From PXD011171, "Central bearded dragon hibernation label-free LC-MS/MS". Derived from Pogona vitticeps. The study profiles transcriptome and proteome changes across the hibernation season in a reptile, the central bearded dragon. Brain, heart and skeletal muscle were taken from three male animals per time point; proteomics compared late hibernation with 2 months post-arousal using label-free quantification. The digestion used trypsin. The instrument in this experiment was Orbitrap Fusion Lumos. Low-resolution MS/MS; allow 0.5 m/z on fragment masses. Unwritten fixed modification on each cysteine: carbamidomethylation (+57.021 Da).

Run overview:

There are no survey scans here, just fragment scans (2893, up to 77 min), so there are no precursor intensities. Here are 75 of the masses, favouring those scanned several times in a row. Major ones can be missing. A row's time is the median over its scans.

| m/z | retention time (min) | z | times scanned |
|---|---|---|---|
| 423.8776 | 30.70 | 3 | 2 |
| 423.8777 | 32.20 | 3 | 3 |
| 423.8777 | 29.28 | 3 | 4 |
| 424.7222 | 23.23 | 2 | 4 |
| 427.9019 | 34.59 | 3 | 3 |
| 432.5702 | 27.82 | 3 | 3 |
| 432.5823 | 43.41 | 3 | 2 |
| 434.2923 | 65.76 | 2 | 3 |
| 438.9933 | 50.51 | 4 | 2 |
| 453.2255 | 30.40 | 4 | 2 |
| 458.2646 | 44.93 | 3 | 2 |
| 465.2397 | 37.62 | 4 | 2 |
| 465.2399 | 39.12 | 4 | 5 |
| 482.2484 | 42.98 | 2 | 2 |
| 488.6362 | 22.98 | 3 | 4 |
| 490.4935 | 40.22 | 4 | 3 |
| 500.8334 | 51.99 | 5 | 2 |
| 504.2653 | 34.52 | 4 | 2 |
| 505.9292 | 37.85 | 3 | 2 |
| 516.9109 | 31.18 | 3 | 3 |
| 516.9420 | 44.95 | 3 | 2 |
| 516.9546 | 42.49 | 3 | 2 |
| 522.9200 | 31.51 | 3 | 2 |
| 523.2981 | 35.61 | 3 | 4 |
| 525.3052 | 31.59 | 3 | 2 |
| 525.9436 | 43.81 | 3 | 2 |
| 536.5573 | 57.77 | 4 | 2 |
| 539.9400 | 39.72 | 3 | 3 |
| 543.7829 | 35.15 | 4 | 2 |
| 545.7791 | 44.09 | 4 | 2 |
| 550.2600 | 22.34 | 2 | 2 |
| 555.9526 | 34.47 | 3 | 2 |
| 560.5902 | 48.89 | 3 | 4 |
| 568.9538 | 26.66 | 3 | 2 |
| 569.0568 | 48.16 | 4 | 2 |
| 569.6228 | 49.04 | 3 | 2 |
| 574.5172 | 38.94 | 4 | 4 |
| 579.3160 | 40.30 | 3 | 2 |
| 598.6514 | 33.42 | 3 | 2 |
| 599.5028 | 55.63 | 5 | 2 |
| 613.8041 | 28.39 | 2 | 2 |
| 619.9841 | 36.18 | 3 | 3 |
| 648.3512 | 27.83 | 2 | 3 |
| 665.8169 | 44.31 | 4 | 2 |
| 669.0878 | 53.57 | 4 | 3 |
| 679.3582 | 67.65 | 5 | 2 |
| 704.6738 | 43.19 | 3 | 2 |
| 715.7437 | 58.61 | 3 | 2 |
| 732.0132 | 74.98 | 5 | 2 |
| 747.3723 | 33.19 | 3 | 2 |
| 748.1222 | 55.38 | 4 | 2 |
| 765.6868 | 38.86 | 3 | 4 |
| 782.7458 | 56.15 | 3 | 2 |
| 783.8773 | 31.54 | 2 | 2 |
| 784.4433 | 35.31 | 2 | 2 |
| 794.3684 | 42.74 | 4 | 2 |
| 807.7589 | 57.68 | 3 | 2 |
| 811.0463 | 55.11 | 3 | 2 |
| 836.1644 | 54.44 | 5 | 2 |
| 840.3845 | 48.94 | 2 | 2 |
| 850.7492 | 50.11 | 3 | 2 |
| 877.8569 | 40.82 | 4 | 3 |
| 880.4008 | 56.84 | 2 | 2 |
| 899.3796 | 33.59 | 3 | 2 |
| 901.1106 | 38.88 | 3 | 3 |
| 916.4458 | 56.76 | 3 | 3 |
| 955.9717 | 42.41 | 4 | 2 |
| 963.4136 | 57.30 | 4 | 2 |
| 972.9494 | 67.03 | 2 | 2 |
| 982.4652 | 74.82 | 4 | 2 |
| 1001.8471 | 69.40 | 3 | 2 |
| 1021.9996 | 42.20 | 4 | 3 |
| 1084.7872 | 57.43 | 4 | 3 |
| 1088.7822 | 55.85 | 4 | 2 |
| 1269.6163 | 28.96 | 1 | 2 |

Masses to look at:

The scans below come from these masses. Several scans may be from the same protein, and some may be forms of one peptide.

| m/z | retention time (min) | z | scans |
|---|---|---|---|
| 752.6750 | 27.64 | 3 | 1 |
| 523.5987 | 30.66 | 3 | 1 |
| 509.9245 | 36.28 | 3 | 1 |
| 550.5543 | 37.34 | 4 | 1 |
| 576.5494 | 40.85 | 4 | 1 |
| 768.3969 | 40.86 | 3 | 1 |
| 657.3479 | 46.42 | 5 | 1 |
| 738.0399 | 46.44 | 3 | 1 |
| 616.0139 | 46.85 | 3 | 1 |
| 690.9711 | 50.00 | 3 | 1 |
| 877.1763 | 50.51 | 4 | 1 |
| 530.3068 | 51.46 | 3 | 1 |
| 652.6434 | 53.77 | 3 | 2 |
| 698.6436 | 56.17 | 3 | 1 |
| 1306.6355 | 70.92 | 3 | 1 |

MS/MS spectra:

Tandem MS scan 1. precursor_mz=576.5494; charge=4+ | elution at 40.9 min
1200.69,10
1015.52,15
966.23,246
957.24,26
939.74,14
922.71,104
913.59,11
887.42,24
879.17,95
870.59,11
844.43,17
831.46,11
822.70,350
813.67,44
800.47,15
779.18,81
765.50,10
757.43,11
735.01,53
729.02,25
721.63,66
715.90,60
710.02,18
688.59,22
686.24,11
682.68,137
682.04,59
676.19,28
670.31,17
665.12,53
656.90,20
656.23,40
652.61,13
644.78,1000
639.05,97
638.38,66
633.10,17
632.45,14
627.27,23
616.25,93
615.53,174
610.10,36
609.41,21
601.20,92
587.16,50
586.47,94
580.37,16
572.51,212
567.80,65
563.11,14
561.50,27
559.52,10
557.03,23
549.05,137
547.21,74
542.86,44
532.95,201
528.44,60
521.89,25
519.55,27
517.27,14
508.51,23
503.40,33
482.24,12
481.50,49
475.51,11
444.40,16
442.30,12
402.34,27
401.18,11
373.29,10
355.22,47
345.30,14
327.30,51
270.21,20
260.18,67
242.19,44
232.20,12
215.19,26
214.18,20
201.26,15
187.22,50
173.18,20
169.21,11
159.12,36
Candidates:
1. TGTISSISDLQGKKSCHTGLGR - 99%
Protein: Serotransferrin (TF, A0A6J0T3Z2)
Assigned peaks: {"y3++": 173.18, "y4": 402.34, "y5": 503.40, "y8": 887.42, "y12++": 665.12, "y13++": 721.63, "y14++": 779.18, "y15++": 822.70, "y15+++": 549.05, "y16++": 879.17, "y16+++": 586.47, "y17++": 922.71, "y17+++": 615.53, "y18++": 966.23, "b2": 159.12, "b3": 260.18, "b6": 547.21, "b13++": 644.78, "y2-H2O": 214.18, "y2-NH3": 215.19, "y3-H2O": 327.30, "b3-H2O": 242.19, "b4-H2O": 355.22, "y11++ or b17+++": 601.20}

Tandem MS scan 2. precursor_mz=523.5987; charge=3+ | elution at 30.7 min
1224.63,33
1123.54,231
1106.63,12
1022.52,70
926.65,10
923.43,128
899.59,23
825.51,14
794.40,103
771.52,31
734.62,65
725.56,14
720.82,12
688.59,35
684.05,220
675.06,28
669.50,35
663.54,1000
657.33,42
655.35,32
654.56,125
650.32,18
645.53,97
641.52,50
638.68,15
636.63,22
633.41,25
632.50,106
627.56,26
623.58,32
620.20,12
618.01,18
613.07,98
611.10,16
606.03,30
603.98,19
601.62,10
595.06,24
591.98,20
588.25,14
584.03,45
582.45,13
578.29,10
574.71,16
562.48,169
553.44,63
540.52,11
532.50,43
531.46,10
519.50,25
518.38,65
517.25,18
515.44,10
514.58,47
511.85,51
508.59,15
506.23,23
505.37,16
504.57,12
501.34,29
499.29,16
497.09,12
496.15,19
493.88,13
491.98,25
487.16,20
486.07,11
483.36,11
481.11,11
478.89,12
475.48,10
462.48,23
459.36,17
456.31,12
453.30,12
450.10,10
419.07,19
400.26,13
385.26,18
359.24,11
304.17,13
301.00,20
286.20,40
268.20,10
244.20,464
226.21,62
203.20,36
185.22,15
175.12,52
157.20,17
Candidates:
1. TTTVEHRTHFDPK - 99%
Protein: Prothrombin (F2, A0A6J0U649)
Assigned peaks: {"y2": 244.20, "y4": 506.23, "y9++": 584.03, "y11++": 684.05, "y12++": 734.62, "b2": 203.20, "b6": 669.50, "b10++": 606.03, "b11++": 663.54, "y2-H2O": 226.21, "y11-H2O++": 675.06, "b3-H2O": 286.20, "b11-H2O++": 654.56, "a2": 175.12}

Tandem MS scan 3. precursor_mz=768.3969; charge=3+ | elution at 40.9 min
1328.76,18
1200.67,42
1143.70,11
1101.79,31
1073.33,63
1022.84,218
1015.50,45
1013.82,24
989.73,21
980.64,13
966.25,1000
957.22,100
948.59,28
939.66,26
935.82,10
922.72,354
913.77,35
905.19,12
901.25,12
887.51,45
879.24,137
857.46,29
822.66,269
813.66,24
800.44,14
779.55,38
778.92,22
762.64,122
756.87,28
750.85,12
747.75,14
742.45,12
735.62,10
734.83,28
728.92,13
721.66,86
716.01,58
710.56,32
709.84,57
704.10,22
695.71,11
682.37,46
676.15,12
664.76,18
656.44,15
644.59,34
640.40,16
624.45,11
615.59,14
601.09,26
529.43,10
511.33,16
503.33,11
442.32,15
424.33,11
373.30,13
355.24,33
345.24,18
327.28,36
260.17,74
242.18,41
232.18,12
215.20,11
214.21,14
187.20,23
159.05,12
Same neutral mass as scan 1, in a different charge state and at about the same time. The peaks in common include scan 1's b3, y8, y13++, y14++, y15++, y16++, y17++ and y18++.
Candidates:
1. TGTISSISDLQGKKSCHTGLGR - 99%
Protein: Serotransferrin (TF, A0A6J0T3Z2)
Assigned peaks: {"y8": 887.51, "y9": 1015.50, "y11": 1200.67, "y13++": 721.66, "y14++": 778.92, "y15++": 822.66, "y16++": 879.24, "y17++": 922.72, "y18++": 966.25, "y19++": 1022.84, "y19+++": 682.37, "y20++": 1073.33, "y20+++": 716.01, "y21++": 1101.79, "y21+++": 734.83, "b3": 260.17, "y3-H2O": 327.28, "y15-H2O++": 813.66, "y18-H2O++": 957.22, "b3-H2O": 242.18, "b4-H2O": 355.24, "prec-H2O+++": 762.64}

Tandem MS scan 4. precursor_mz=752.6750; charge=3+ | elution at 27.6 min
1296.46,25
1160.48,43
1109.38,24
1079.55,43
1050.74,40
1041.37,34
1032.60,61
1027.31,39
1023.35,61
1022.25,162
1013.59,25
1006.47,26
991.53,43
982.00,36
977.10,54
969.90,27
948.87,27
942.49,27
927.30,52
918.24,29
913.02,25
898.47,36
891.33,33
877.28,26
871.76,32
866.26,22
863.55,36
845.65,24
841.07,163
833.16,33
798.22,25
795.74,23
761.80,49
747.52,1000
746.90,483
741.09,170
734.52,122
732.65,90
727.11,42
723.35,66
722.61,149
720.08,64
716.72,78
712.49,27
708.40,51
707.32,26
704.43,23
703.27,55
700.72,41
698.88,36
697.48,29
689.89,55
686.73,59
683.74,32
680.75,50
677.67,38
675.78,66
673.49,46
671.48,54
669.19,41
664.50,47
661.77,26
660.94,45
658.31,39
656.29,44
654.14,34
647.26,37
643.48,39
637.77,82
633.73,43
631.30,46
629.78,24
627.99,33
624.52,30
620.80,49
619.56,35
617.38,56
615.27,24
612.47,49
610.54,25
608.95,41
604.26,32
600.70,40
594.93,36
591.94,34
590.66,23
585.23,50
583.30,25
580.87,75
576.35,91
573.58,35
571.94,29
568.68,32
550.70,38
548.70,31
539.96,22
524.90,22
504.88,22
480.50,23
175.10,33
Candidates:
1. GRSCDRINHHCEGSSVQTR - 99%
Protein: Thrombospondin-1 isoform X1 (THBS1, A0A6J0TZG4)
Assigned peaks: {"y7": 734.52, "y8": 863.55, "y14++": 841.07, "y17++": 1022.25, "b5": 576.35, "b6": 732.65, "prec-H2O+++": 746.90}

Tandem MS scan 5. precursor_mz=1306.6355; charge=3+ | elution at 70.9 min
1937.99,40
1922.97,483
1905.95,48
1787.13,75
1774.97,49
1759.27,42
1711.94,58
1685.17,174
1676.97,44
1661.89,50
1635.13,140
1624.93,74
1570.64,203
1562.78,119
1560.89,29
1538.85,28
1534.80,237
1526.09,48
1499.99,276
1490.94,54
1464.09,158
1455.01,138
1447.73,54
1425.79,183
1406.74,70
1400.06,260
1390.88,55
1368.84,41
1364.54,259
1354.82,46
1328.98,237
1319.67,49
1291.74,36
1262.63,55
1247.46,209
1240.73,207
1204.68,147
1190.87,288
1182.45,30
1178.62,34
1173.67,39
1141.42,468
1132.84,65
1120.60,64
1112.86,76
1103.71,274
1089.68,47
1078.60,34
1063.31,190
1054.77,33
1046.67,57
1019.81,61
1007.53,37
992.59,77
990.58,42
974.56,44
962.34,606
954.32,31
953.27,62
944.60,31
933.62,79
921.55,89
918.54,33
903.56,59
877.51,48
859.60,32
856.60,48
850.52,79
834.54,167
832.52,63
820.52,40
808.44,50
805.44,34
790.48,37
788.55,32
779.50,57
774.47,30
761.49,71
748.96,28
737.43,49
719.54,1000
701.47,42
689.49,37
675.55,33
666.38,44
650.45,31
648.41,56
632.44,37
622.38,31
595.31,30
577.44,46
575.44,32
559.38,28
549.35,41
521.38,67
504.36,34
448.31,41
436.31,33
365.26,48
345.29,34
Candidates:
1. ALCGFTEAAAQAAYLVGVSDPNSQAGQHGLVDPTQFAR - 99%
Protein: Talin-1 isoform X1 (TLN1, A0ABM5FV19)
Assigned peaks: {"y4": 521.38, "y6": 719.54, "y7": 834.54, "y8": 933.62, "y9": 1046.67, "y10": 1103.71, "y11": 1240.73, "y12": 1368.84, "y14++": 748.96, "y15": 1624.93, "y16": 1711.94, "y16++": 856.60, "y18": 1922.97, "y18++": 962.34, "y19++": 1019.81, "y20++": 1063.31, "y21++": 1112.86, "y22++": 1141.42, "y23++": 1190.87, "y25++": 1328.98, "y26++": 1364.54, "y27++": 1400.06, "y28++": 1464.09, "y30++": 1534.80, "y31++": 1570.64, "y32++": 1635.13, "y33++": 1685.17, "b3": 345.29, "b5": 549.35, "b6": 650.45, "b7": 779.50, "b8": 850.52, "b9": 921.55, "b10": 992.59, "b11": 1120.60, "b13": 1262.63, "b15": 1538.85, "y4-NH3": 504.36, "y6-H2O": 701.47, "y28-H2O++": 1455.01, "b6-H2O": 632.44, "b8-H2O": 832.52, "b9-H2O": 903.56, "b10-H2O": 974.56, "b12-H2O": 1173.67, "y24++ or b25++": 1247.46, "b14 or y13": 1425.79}

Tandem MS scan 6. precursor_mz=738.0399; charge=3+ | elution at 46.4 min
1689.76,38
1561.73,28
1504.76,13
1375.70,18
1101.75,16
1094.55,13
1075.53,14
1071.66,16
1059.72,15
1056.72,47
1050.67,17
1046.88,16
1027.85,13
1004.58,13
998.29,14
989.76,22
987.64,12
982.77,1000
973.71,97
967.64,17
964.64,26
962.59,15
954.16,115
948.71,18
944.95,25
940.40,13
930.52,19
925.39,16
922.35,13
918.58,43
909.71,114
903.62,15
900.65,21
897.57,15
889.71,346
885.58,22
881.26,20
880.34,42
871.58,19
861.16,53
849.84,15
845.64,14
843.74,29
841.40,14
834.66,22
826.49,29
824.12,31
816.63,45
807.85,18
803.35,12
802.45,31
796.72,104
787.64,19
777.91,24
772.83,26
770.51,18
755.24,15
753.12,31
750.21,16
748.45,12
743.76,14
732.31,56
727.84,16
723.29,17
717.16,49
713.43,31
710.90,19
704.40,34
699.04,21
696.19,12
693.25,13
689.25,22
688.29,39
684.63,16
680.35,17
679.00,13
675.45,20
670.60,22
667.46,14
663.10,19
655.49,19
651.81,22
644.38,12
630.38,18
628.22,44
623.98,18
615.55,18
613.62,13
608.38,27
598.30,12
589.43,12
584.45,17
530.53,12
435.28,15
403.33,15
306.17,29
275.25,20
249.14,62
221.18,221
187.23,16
Candidates:
1. TFGEGESECGIRPLFEKKK - 99%
Protein: Prothrombin (F2, A0A6J0U649)
Assigned peaks: {"y2": 275.25, "y10++": 608.38, "y11++": 688.29, "y12++": 753.12, "y13++": 796.72, "y14++": 861.16, "y16++": 954.16, "y17++": 982.77, "b2": 249.14, "b3": 306.17, "y16-H2O++": 944.95, "y17-H2O++": 973.71, "a2": 221.18, "y7 or y15++": 889.71, "prec-H2O+++": 732.31}

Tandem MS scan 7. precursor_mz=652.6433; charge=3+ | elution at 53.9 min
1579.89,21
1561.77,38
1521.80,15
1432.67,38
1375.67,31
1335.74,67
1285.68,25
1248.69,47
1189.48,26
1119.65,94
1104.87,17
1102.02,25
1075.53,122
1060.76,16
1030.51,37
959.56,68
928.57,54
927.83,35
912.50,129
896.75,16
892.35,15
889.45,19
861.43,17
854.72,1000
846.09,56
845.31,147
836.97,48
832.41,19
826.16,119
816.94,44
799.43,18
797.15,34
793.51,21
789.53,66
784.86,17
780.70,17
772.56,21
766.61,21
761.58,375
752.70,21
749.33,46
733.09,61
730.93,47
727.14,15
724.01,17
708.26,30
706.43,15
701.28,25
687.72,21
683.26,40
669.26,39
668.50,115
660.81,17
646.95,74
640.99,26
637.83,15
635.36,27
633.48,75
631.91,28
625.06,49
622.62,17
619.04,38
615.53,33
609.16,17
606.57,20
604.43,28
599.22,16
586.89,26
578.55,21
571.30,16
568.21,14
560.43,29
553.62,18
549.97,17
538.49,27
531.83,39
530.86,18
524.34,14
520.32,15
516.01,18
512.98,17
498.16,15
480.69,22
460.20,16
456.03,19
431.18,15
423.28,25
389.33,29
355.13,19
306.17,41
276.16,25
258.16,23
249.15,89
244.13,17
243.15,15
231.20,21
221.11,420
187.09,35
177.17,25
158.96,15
Compared with scan 6, the neutral mass is about 256.19 Da lighter. Recurring here: scan 6's b2 and b3. Moved by the same mass, divided by the ion's charge: scan 6's y11++ to 560.43 (y9++ here), y12++ to 625.06 (y10++ here), y13++ to 668.50 (y11++ here), y14++ to 733.09 (y12++ here), y16++ to 826.16 (y14++ here).
Candidates:
1. TFGEGESECGIRPLFEK - 99%
Protein: Prothrombin (F2, A0A6J0U649)
Assigned peaks: {"y2": 276.16, "y3": 423.28, "y5": 633.48, "y6": 789.53, "y8": 959.56, "y9": 1119.65, "y9++": 560.43, "y10": 1248.69, "y10++": 625.06, "y11": 1335.74, "y11++": 668.50, "y12++": 733.09, "y13": 1521.80, "y13++": 761.58, "y14++": 826.16, "y15++": 854.72, "b2": 249.15, "b3": 306.17, "b7": 708.26, "y2-H2O": 258.16, "y6-NH3": 772.56, "y14-H2O++": 816.94, "y15-H2O++": 845.31, "b2-H2O": 231.20, "a2": 221.11}

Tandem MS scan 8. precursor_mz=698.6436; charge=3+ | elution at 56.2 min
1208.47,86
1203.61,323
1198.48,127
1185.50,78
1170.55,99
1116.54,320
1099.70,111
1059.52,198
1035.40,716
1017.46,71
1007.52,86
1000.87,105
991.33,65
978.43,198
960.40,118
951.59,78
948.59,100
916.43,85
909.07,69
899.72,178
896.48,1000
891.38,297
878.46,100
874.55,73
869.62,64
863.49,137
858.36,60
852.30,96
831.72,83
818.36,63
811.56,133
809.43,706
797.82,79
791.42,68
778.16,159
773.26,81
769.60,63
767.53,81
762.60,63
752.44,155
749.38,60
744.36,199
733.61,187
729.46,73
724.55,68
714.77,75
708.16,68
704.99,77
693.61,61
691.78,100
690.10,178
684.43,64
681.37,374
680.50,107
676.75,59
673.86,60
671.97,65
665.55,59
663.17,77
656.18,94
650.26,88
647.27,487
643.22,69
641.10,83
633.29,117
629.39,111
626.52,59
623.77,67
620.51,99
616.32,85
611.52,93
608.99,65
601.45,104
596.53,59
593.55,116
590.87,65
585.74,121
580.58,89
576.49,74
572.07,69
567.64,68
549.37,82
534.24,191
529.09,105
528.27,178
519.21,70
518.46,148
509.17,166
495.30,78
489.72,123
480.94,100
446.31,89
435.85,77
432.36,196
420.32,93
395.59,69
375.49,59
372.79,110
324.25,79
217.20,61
Candidates:
1. CTRNDPFSGYSGAFNCLK - 99%
Protein: Serotransferrin (TF, A0A6J0T3Z2)
Assigned peaks: {"y3": 420.32, "y4": 534.24, "y5": 681.37, "y6": 752.44, "y7": 809.43, "y8": 896.48, "y9": 1059.52, "y10": 1116.54, "y11": 1203.61, "y13++": 724.55, "b5": 647.27, "b5++": 324.25, "b6": 744.36, "b6++": 372.79, "b7": 891.38, "b7++": 446.31, "b8": 978.43, "b8++": 489.72, "b9": 1035.40, "b9++": 518.46, "b10": 1198.48, "b11++": 643.22, "b12++": 671.97, "y7-H2O": 791.42, "y8-H2O": 878.46, "b8-H2O": 960.40, "b9-H2O": 1017.46}

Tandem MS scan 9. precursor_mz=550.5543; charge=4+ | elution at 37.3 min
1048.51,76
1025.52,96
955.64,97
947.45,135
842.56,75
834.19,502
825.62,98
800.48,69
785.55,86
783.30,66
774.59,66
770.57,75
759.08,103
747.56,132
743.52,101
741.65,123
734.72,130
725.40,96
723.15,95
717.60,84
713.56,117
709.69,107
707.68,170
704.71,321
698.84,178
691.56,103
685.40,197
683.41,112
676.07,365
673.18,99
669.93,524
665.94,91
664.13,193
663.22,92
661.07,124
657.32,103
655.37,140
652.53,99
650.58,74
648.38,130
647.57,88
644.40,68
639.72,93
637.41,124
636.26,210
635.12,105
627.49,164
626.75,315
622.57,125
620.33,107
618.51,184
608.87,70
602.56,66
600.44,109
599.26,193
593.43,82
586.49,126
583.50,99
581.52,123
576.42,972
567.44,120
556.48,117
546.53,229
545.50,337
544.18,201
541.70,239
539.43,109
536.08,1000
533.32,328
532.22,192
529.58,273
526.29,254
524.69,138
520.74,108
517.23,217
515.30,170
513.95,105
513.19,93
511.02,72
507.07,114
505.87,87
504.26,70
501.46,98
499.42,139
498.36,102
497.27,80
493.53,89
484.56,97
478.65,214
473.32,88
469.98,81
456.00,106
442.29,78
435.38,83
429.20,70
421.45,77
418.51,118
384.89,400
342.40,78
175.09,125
Candidates:
1. SSETKPTSETPVLNKSKLPR - 99%
Protein: Transforming acidic coiled-coil-containing protein 1 isoform X1 (TACC1, A0A6J0SHV5)
Assigned peaks: {"y4": 513.19, "y7": 842.56, "y8": 955.64, "y10++": 576.42, "y10+++": 384.89, "y11++": 626.75, "y12++": 691.56, "y14++": 785.55, "y15++": 834.19, "y19+++": 704.71, "b5": 533.32, "b9": 947.45, "b10": 1048.51, "y1 or b2": 175.09, "y18+++ or b19+++": 676.07}

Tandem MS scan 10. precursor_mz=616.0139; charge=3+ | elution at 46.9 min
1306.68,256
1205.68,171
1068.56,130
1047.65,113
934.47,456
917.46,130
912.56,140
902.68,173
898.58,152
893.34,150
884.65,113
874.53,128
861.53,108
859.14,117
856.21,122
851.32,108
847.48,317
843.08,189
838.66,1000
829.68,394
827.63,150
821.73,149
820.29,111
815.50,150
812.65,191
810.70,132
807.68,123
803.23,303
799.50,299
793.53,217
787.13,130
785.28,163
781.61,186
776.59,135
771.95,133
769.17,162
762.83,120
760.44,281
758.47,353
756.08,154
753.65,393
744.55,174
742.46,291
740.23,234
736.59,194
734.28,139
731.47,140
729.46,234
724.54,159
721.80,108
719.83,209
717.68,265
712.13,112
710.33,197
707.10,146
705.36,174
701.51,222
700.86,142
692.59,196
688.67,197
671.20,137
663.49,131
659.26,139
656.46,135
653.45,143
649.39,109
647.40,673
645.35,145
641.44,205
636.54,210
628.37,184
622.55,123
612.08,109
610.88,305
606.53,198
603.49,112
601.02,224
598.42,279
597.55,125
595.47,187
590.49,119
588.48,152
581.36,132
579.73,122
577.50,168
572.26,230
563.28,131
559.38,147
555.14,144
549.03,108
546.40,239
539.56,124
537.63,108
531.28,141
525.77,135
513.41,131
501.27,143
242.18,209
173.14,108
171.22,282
Candidates:
1. AVAVAKTGTISSISDLQGK - 99%
Protein: Serotransferrin (TF, A0A6J0T3Z2)
Assigned peaks: {"y6": 647.40, "y7": 760.44, "y8": 847.48, "y9": 934.47, "y10": 1047.65, "y12": 1205.68, "y12++": 603.49, "y13": 1306.68, "y15++": 753.65, "y16++": 803.23, "y17++": 838.66, "b3": 242.18, "b7": 641.44, "b9": 799.50, "b10": 912.56, "b15++": 701.51, "y7-H2O": 742.46, "y17-H2O++": 829.68}

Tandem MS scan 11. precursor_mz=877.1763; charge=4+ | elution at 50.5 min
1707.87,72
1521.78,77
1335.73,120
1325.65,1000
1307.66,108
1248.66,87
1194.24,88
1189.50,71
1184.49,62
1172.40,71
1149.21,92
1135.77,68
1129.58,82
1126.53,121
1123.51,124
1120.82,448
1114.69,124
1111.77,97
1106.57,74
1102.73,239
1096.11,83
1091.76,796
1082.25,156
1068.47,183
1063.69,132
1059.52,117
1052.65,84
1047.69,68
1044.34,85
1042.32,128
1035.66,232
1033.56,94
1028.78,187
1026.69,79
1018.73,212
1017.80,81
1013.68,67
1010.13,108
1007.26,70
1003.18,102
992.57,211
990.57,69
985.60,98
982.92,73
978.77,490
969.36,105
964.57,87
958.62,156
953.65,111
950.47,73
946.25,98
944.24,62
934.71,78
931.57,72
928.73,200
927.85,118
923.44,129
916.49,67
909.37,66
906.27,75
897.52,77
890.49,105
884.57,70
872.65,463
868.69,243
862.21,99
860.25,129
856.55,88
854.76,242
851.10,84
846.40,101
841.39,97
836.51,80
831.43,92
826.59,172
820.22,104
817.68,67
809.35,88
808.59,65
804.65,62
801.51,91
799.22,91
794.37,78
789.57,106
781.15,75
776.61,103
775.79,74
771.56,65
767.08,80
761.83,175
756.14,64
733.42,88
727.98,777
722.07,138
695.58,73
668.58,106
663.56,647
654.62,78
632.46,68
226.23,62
Relative to scan 7, this peptide measures about 1549.77 Da heavier. Recurring here: that scan's y6, y10, y11, y11++ and y13.
Candidates:
1. TTTVEHRTHFDPKTFGEGESECGIRPLFEK - 99%
Protein: Prothrombin (F2, A0A6J0U649)
Assigned peaks: {"y6": 789.57, "y10": 1248.66, "y11": 1335.73, "y11++": 668.58, "y13": 1521.78, "y15": 1707.87, "y16++": 927.85, "y17++": 978.77, "y18++": 1042.32, "y18+++": 695.58, "y19+++": 727.98, "y27+++": 1068.47, "y29+++": 1135.77, "b9": 1063.69, "b11": 1325.65, "b11++": 663.56, "b13++": 775.79, "b14++": 826.59, "b16++": 928.73, "b20++": 1129.58, "b21++": 1194.24, "b25+++": 958.62, "b27+++": 1028.78, "y6-H2O": 771.56, "y7-H2O": 884.57, "y18-H2O++": 1033.56, "y19-H2O++": 1082.25, "b8-NH3": 909.37, "b11-H2O": 1307.66, "b29+++ or b20-H2O++": 1120.82, "prec-H2O++++": 872.65}

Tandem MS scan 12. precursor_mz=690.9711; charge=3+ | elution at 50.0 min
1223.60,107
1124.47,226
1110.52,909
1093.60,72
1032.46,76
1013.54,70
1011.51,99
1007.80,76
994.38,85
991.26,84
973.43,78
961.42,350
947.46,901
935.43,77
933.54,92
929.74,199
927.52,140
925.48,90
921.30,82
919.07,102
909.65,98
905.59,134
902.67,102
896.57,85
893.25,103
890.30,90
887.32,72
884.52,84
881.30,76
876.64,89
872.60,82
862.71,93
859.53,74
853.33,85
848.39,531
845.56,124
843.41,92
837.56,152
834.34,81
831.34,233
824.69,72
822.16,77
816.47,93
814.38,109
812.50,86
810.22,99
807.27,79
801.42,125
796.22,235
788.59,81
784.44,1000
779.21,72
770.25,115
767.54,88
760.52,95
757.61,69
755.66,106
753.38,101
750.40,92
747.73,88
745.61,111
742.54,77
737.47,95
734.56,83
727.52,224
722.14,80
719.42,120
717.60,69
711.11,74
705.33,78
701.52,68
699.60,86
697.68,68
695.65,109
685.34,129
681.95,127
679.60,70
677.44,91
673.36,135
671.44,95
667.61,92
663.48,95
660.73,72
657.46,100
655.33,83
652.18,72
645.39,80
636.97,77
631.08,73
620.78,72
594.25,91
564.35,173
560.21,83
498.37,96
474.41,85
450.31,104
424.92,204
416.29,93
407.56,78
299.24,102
Candidates:
1. CKDNSNEIYYGYNGAFR - 99%
Protein: Serotransferrin (TF, A0A6J0T3Z2)
Assigned peaks: {"y4": 450.31, "y5": 564.35, "y6": 727.52, "y7": 784.44, "y8": 947.46, "y8++": 474.41, "y9": 1110.52, "y10": 1223.60, "y14++": 834.34, "b6": 719.42, "b7": 848.39, "b7++": 424.92, "b8": 961.42, "b9": 1124.47, "prec-H2O+++": 685.34}

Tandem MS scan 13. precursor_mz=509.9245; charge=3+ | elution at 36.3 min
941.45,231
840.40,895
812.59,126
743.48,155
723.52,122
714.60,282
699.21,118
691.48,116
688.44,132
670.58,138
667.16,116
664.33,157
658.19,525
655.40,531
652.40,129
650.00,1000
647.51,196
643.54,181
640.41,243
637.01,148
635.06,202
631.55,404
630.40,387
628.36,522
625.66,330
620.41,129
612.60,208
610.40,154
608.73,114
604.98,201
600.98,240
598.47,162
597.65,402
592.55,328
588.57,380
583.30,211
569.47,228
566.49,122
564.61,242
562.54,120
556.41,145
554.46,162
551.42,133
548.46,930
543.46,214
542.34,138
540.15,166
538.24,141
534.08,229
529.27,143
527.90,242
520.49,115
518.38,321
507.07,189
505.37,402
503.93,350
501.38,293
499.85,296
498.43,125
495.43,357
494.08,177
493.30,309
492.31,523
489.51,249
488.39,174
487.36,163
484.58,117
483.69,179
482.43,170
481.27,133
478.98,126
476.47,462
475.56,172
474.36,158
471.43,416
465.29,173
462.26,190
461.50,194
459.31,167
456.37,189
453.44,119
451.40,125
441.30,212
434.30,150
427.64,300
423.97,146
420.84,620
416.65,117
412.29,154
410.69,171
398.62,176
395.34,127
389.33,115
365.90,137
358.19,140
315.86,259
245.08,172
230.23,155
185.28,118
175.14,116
Candidates:
1. TKDELTPLHCASR - 99%
Protein: Ankyrin-1 isoform X1 (ANK1, A0A6J0SM25)
Assigned peaks: {"y1": 175.14, "y5": 630.40, "y6": 743.48, "y7": 840.40, "y7++": 420.84, "y8": 941.45, "y8++": 471.43, "y9++": 527.90, "y10++": 592.55, "y11++": 650.00, "y12+++": 476.47, "b2": 230.23, "b4": 474.36, "b6": 688.44, "b9++": 518.38}

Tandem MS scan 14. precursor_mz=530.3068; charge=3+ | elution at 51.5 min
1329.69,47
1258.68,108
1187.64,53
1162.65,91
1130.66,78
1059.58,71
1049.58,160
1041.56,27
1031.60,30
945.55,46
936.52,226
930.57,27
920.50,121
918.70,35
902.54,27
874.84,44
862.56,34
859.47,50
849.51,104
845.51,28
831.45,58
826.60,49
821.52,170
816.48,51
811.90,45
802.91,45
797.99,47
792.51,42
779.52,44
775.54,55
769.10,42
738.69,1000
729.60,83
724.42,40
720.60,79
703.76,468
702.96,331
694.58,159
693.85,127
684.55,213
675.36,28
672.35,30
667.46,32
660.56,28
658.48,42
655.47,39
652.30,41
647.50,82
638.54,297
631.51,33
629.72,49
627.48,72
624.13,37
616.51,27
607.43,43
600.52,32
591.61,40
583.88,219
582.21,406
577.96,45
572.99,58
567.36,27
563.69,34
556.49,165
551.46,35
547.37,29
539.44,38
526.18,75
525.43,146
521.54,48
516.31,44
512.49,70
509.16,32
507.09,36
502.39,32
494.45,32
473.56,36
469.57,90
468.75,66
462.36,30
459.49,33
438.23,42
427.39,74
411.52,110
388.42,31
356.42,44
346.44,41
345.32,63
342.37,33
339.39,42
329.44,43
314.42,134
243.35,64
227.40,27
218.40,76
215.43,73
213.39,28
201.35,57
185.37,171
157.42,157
Candidates:
1. IAEILLDHGAPIQAK - 99%
Protein: Ankyrin-1 isoform X1 (ANK1, A0A6J0SM25)
Assigned peaks: {"y4": 459.49, "y5": 556.49, "y6": 627.48, "y7": 684.55, "y8": 821.52, "y8++": 411.52, "y9": 936.52, "y10": 1049.58, "y10++": 525.43, "y11": 1162.65, "y11++": 582.21, "y12++": 638.54, "y13++": 702.96, "y14++": 738.69, "b2": 185.37, "b4": 427.39, "b11": 1130.66, "y14-H2O++": 729.60, "b3 or y6++": 314.42}

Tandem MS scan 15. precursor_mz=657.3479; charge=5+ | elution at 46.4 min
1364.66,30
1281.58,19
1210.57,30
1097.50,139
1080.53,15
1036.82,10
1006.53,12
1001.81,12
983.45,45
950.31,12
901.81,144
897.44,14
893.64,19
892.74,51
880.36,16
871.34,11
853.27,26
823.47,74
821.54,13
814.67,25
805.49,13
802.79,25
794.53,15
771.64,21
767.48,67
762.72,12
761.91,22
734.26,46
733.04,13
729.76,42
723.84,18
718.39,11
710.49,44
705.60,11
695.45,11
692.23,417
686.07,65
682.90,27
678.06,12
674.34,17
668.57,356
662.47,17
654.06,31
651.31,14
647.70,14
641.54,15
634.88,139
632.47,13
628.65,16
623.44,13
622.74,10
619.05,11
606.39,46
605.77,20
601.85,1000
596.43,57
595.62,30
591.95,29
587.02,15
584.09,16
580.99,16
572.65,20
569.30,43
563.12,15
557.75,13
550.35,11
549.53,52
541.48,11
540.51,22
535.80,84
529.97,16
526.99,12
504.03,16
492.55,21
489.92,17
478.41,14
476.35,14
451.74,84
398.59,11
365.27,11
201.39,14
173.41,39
Candidates:
1. SIQDHEICNLATVPTHGVVTRPERAQVVR - 99%
Protein: Serotransferrin (TF, A0A6J0T3Z2)
Assigned peaks: {"y14++": 802.79, "y14+++": 535.80, "y15++": 853.27, "y20+++": 729.76, "y21+++": 767.48, "b7": 823.47, "b8": 983.45, "b9": 1097.50, "b10": 1210.57, "b12-H2O": 1364.66, "y16++ or y24+++": 901.81}

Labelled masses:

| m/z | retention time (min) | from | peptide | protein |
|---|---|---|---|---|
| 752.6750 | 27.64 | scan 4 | GRSCDRINHHCEGSSVQTR | THBS1 |
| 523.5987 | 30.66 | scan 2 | TTTVEHRTHFDPK | Prothrombin (A0A6J0U649) |
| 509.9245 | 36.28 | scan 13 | TKDELTPLHCASR | ANK1 |
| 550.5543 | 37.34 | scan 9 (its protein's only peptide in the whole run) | SSETKPTSETPVLNKSKLPR | TACC1 (rests on one peptide) |
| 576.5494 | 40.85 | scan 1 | TGTISSISDLQGKKSCHTGLGR | Serotransferrin (A0A6J0T3Z2) |
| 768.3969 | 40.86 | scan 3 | TGTISSISDLQGKKSCHTGLGR | Serotransferrin (A0A6J0T3Z2) |
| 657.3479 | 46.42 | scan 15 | SIQDHEICNLATVPTHGVVTRPERAQVVR | Serotransferrin (A0A6J0T3Z2) |
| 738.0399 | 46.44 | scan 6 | TFGEGESECGIRPLFEKKK | Prothrombin (A0A6J0U649) |
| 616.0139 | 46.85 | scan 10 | AVAVAKTGTISSISDLQGK | Serotransferrin (A0A6J0T3Z2) |
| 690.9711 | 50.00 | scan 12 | CKDNSNEIYYGYNGAFR | Serotransferrin (A0A6J0T3Z2) |
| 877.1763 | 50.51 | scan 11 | TTTVEHRTHFDPKTFGEGESECGIRPLFEK | Prothrombin (A0A6J0U649) |
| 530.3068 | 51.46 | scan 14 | IAEILLDHGAPIQAK | ANK1 |
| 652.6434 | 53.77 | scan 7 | TFGEGESECGIRPLFEK | Prothrombin (A0A6J0U649) |
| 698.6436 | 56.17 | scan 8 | CTRNDPFSGYSGAFNCLK | Serotransferrin (A0A6J0T3Z2) |
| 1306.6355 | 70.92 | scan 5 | ALCGFTEAAAQAAYLVGVSDPNSQAGQHGLVDPTQFAR | TLN1 |

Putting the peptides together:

- Scans 1, 3, 8, 10, 12 and 15: 5 peptides of Serotransferrin (TF, A0A6J0T3Z2). These scans cover residues 109-136, 196-213, 530-546 and 593-621 of its 702 residues.
- Scans 2, 6, 7 and 11: 4 peptides of Prothrombin (F2, A0A6J0U649). These scans cover residues 313-344 of its 619 residues.
- Scans 13 and 14: 2 peptides of Ankyrin-1 isoform X1 (ANK1, A0A6J0SM25). These scans cover residues 309-321 and 327-341 of its 1885 residues.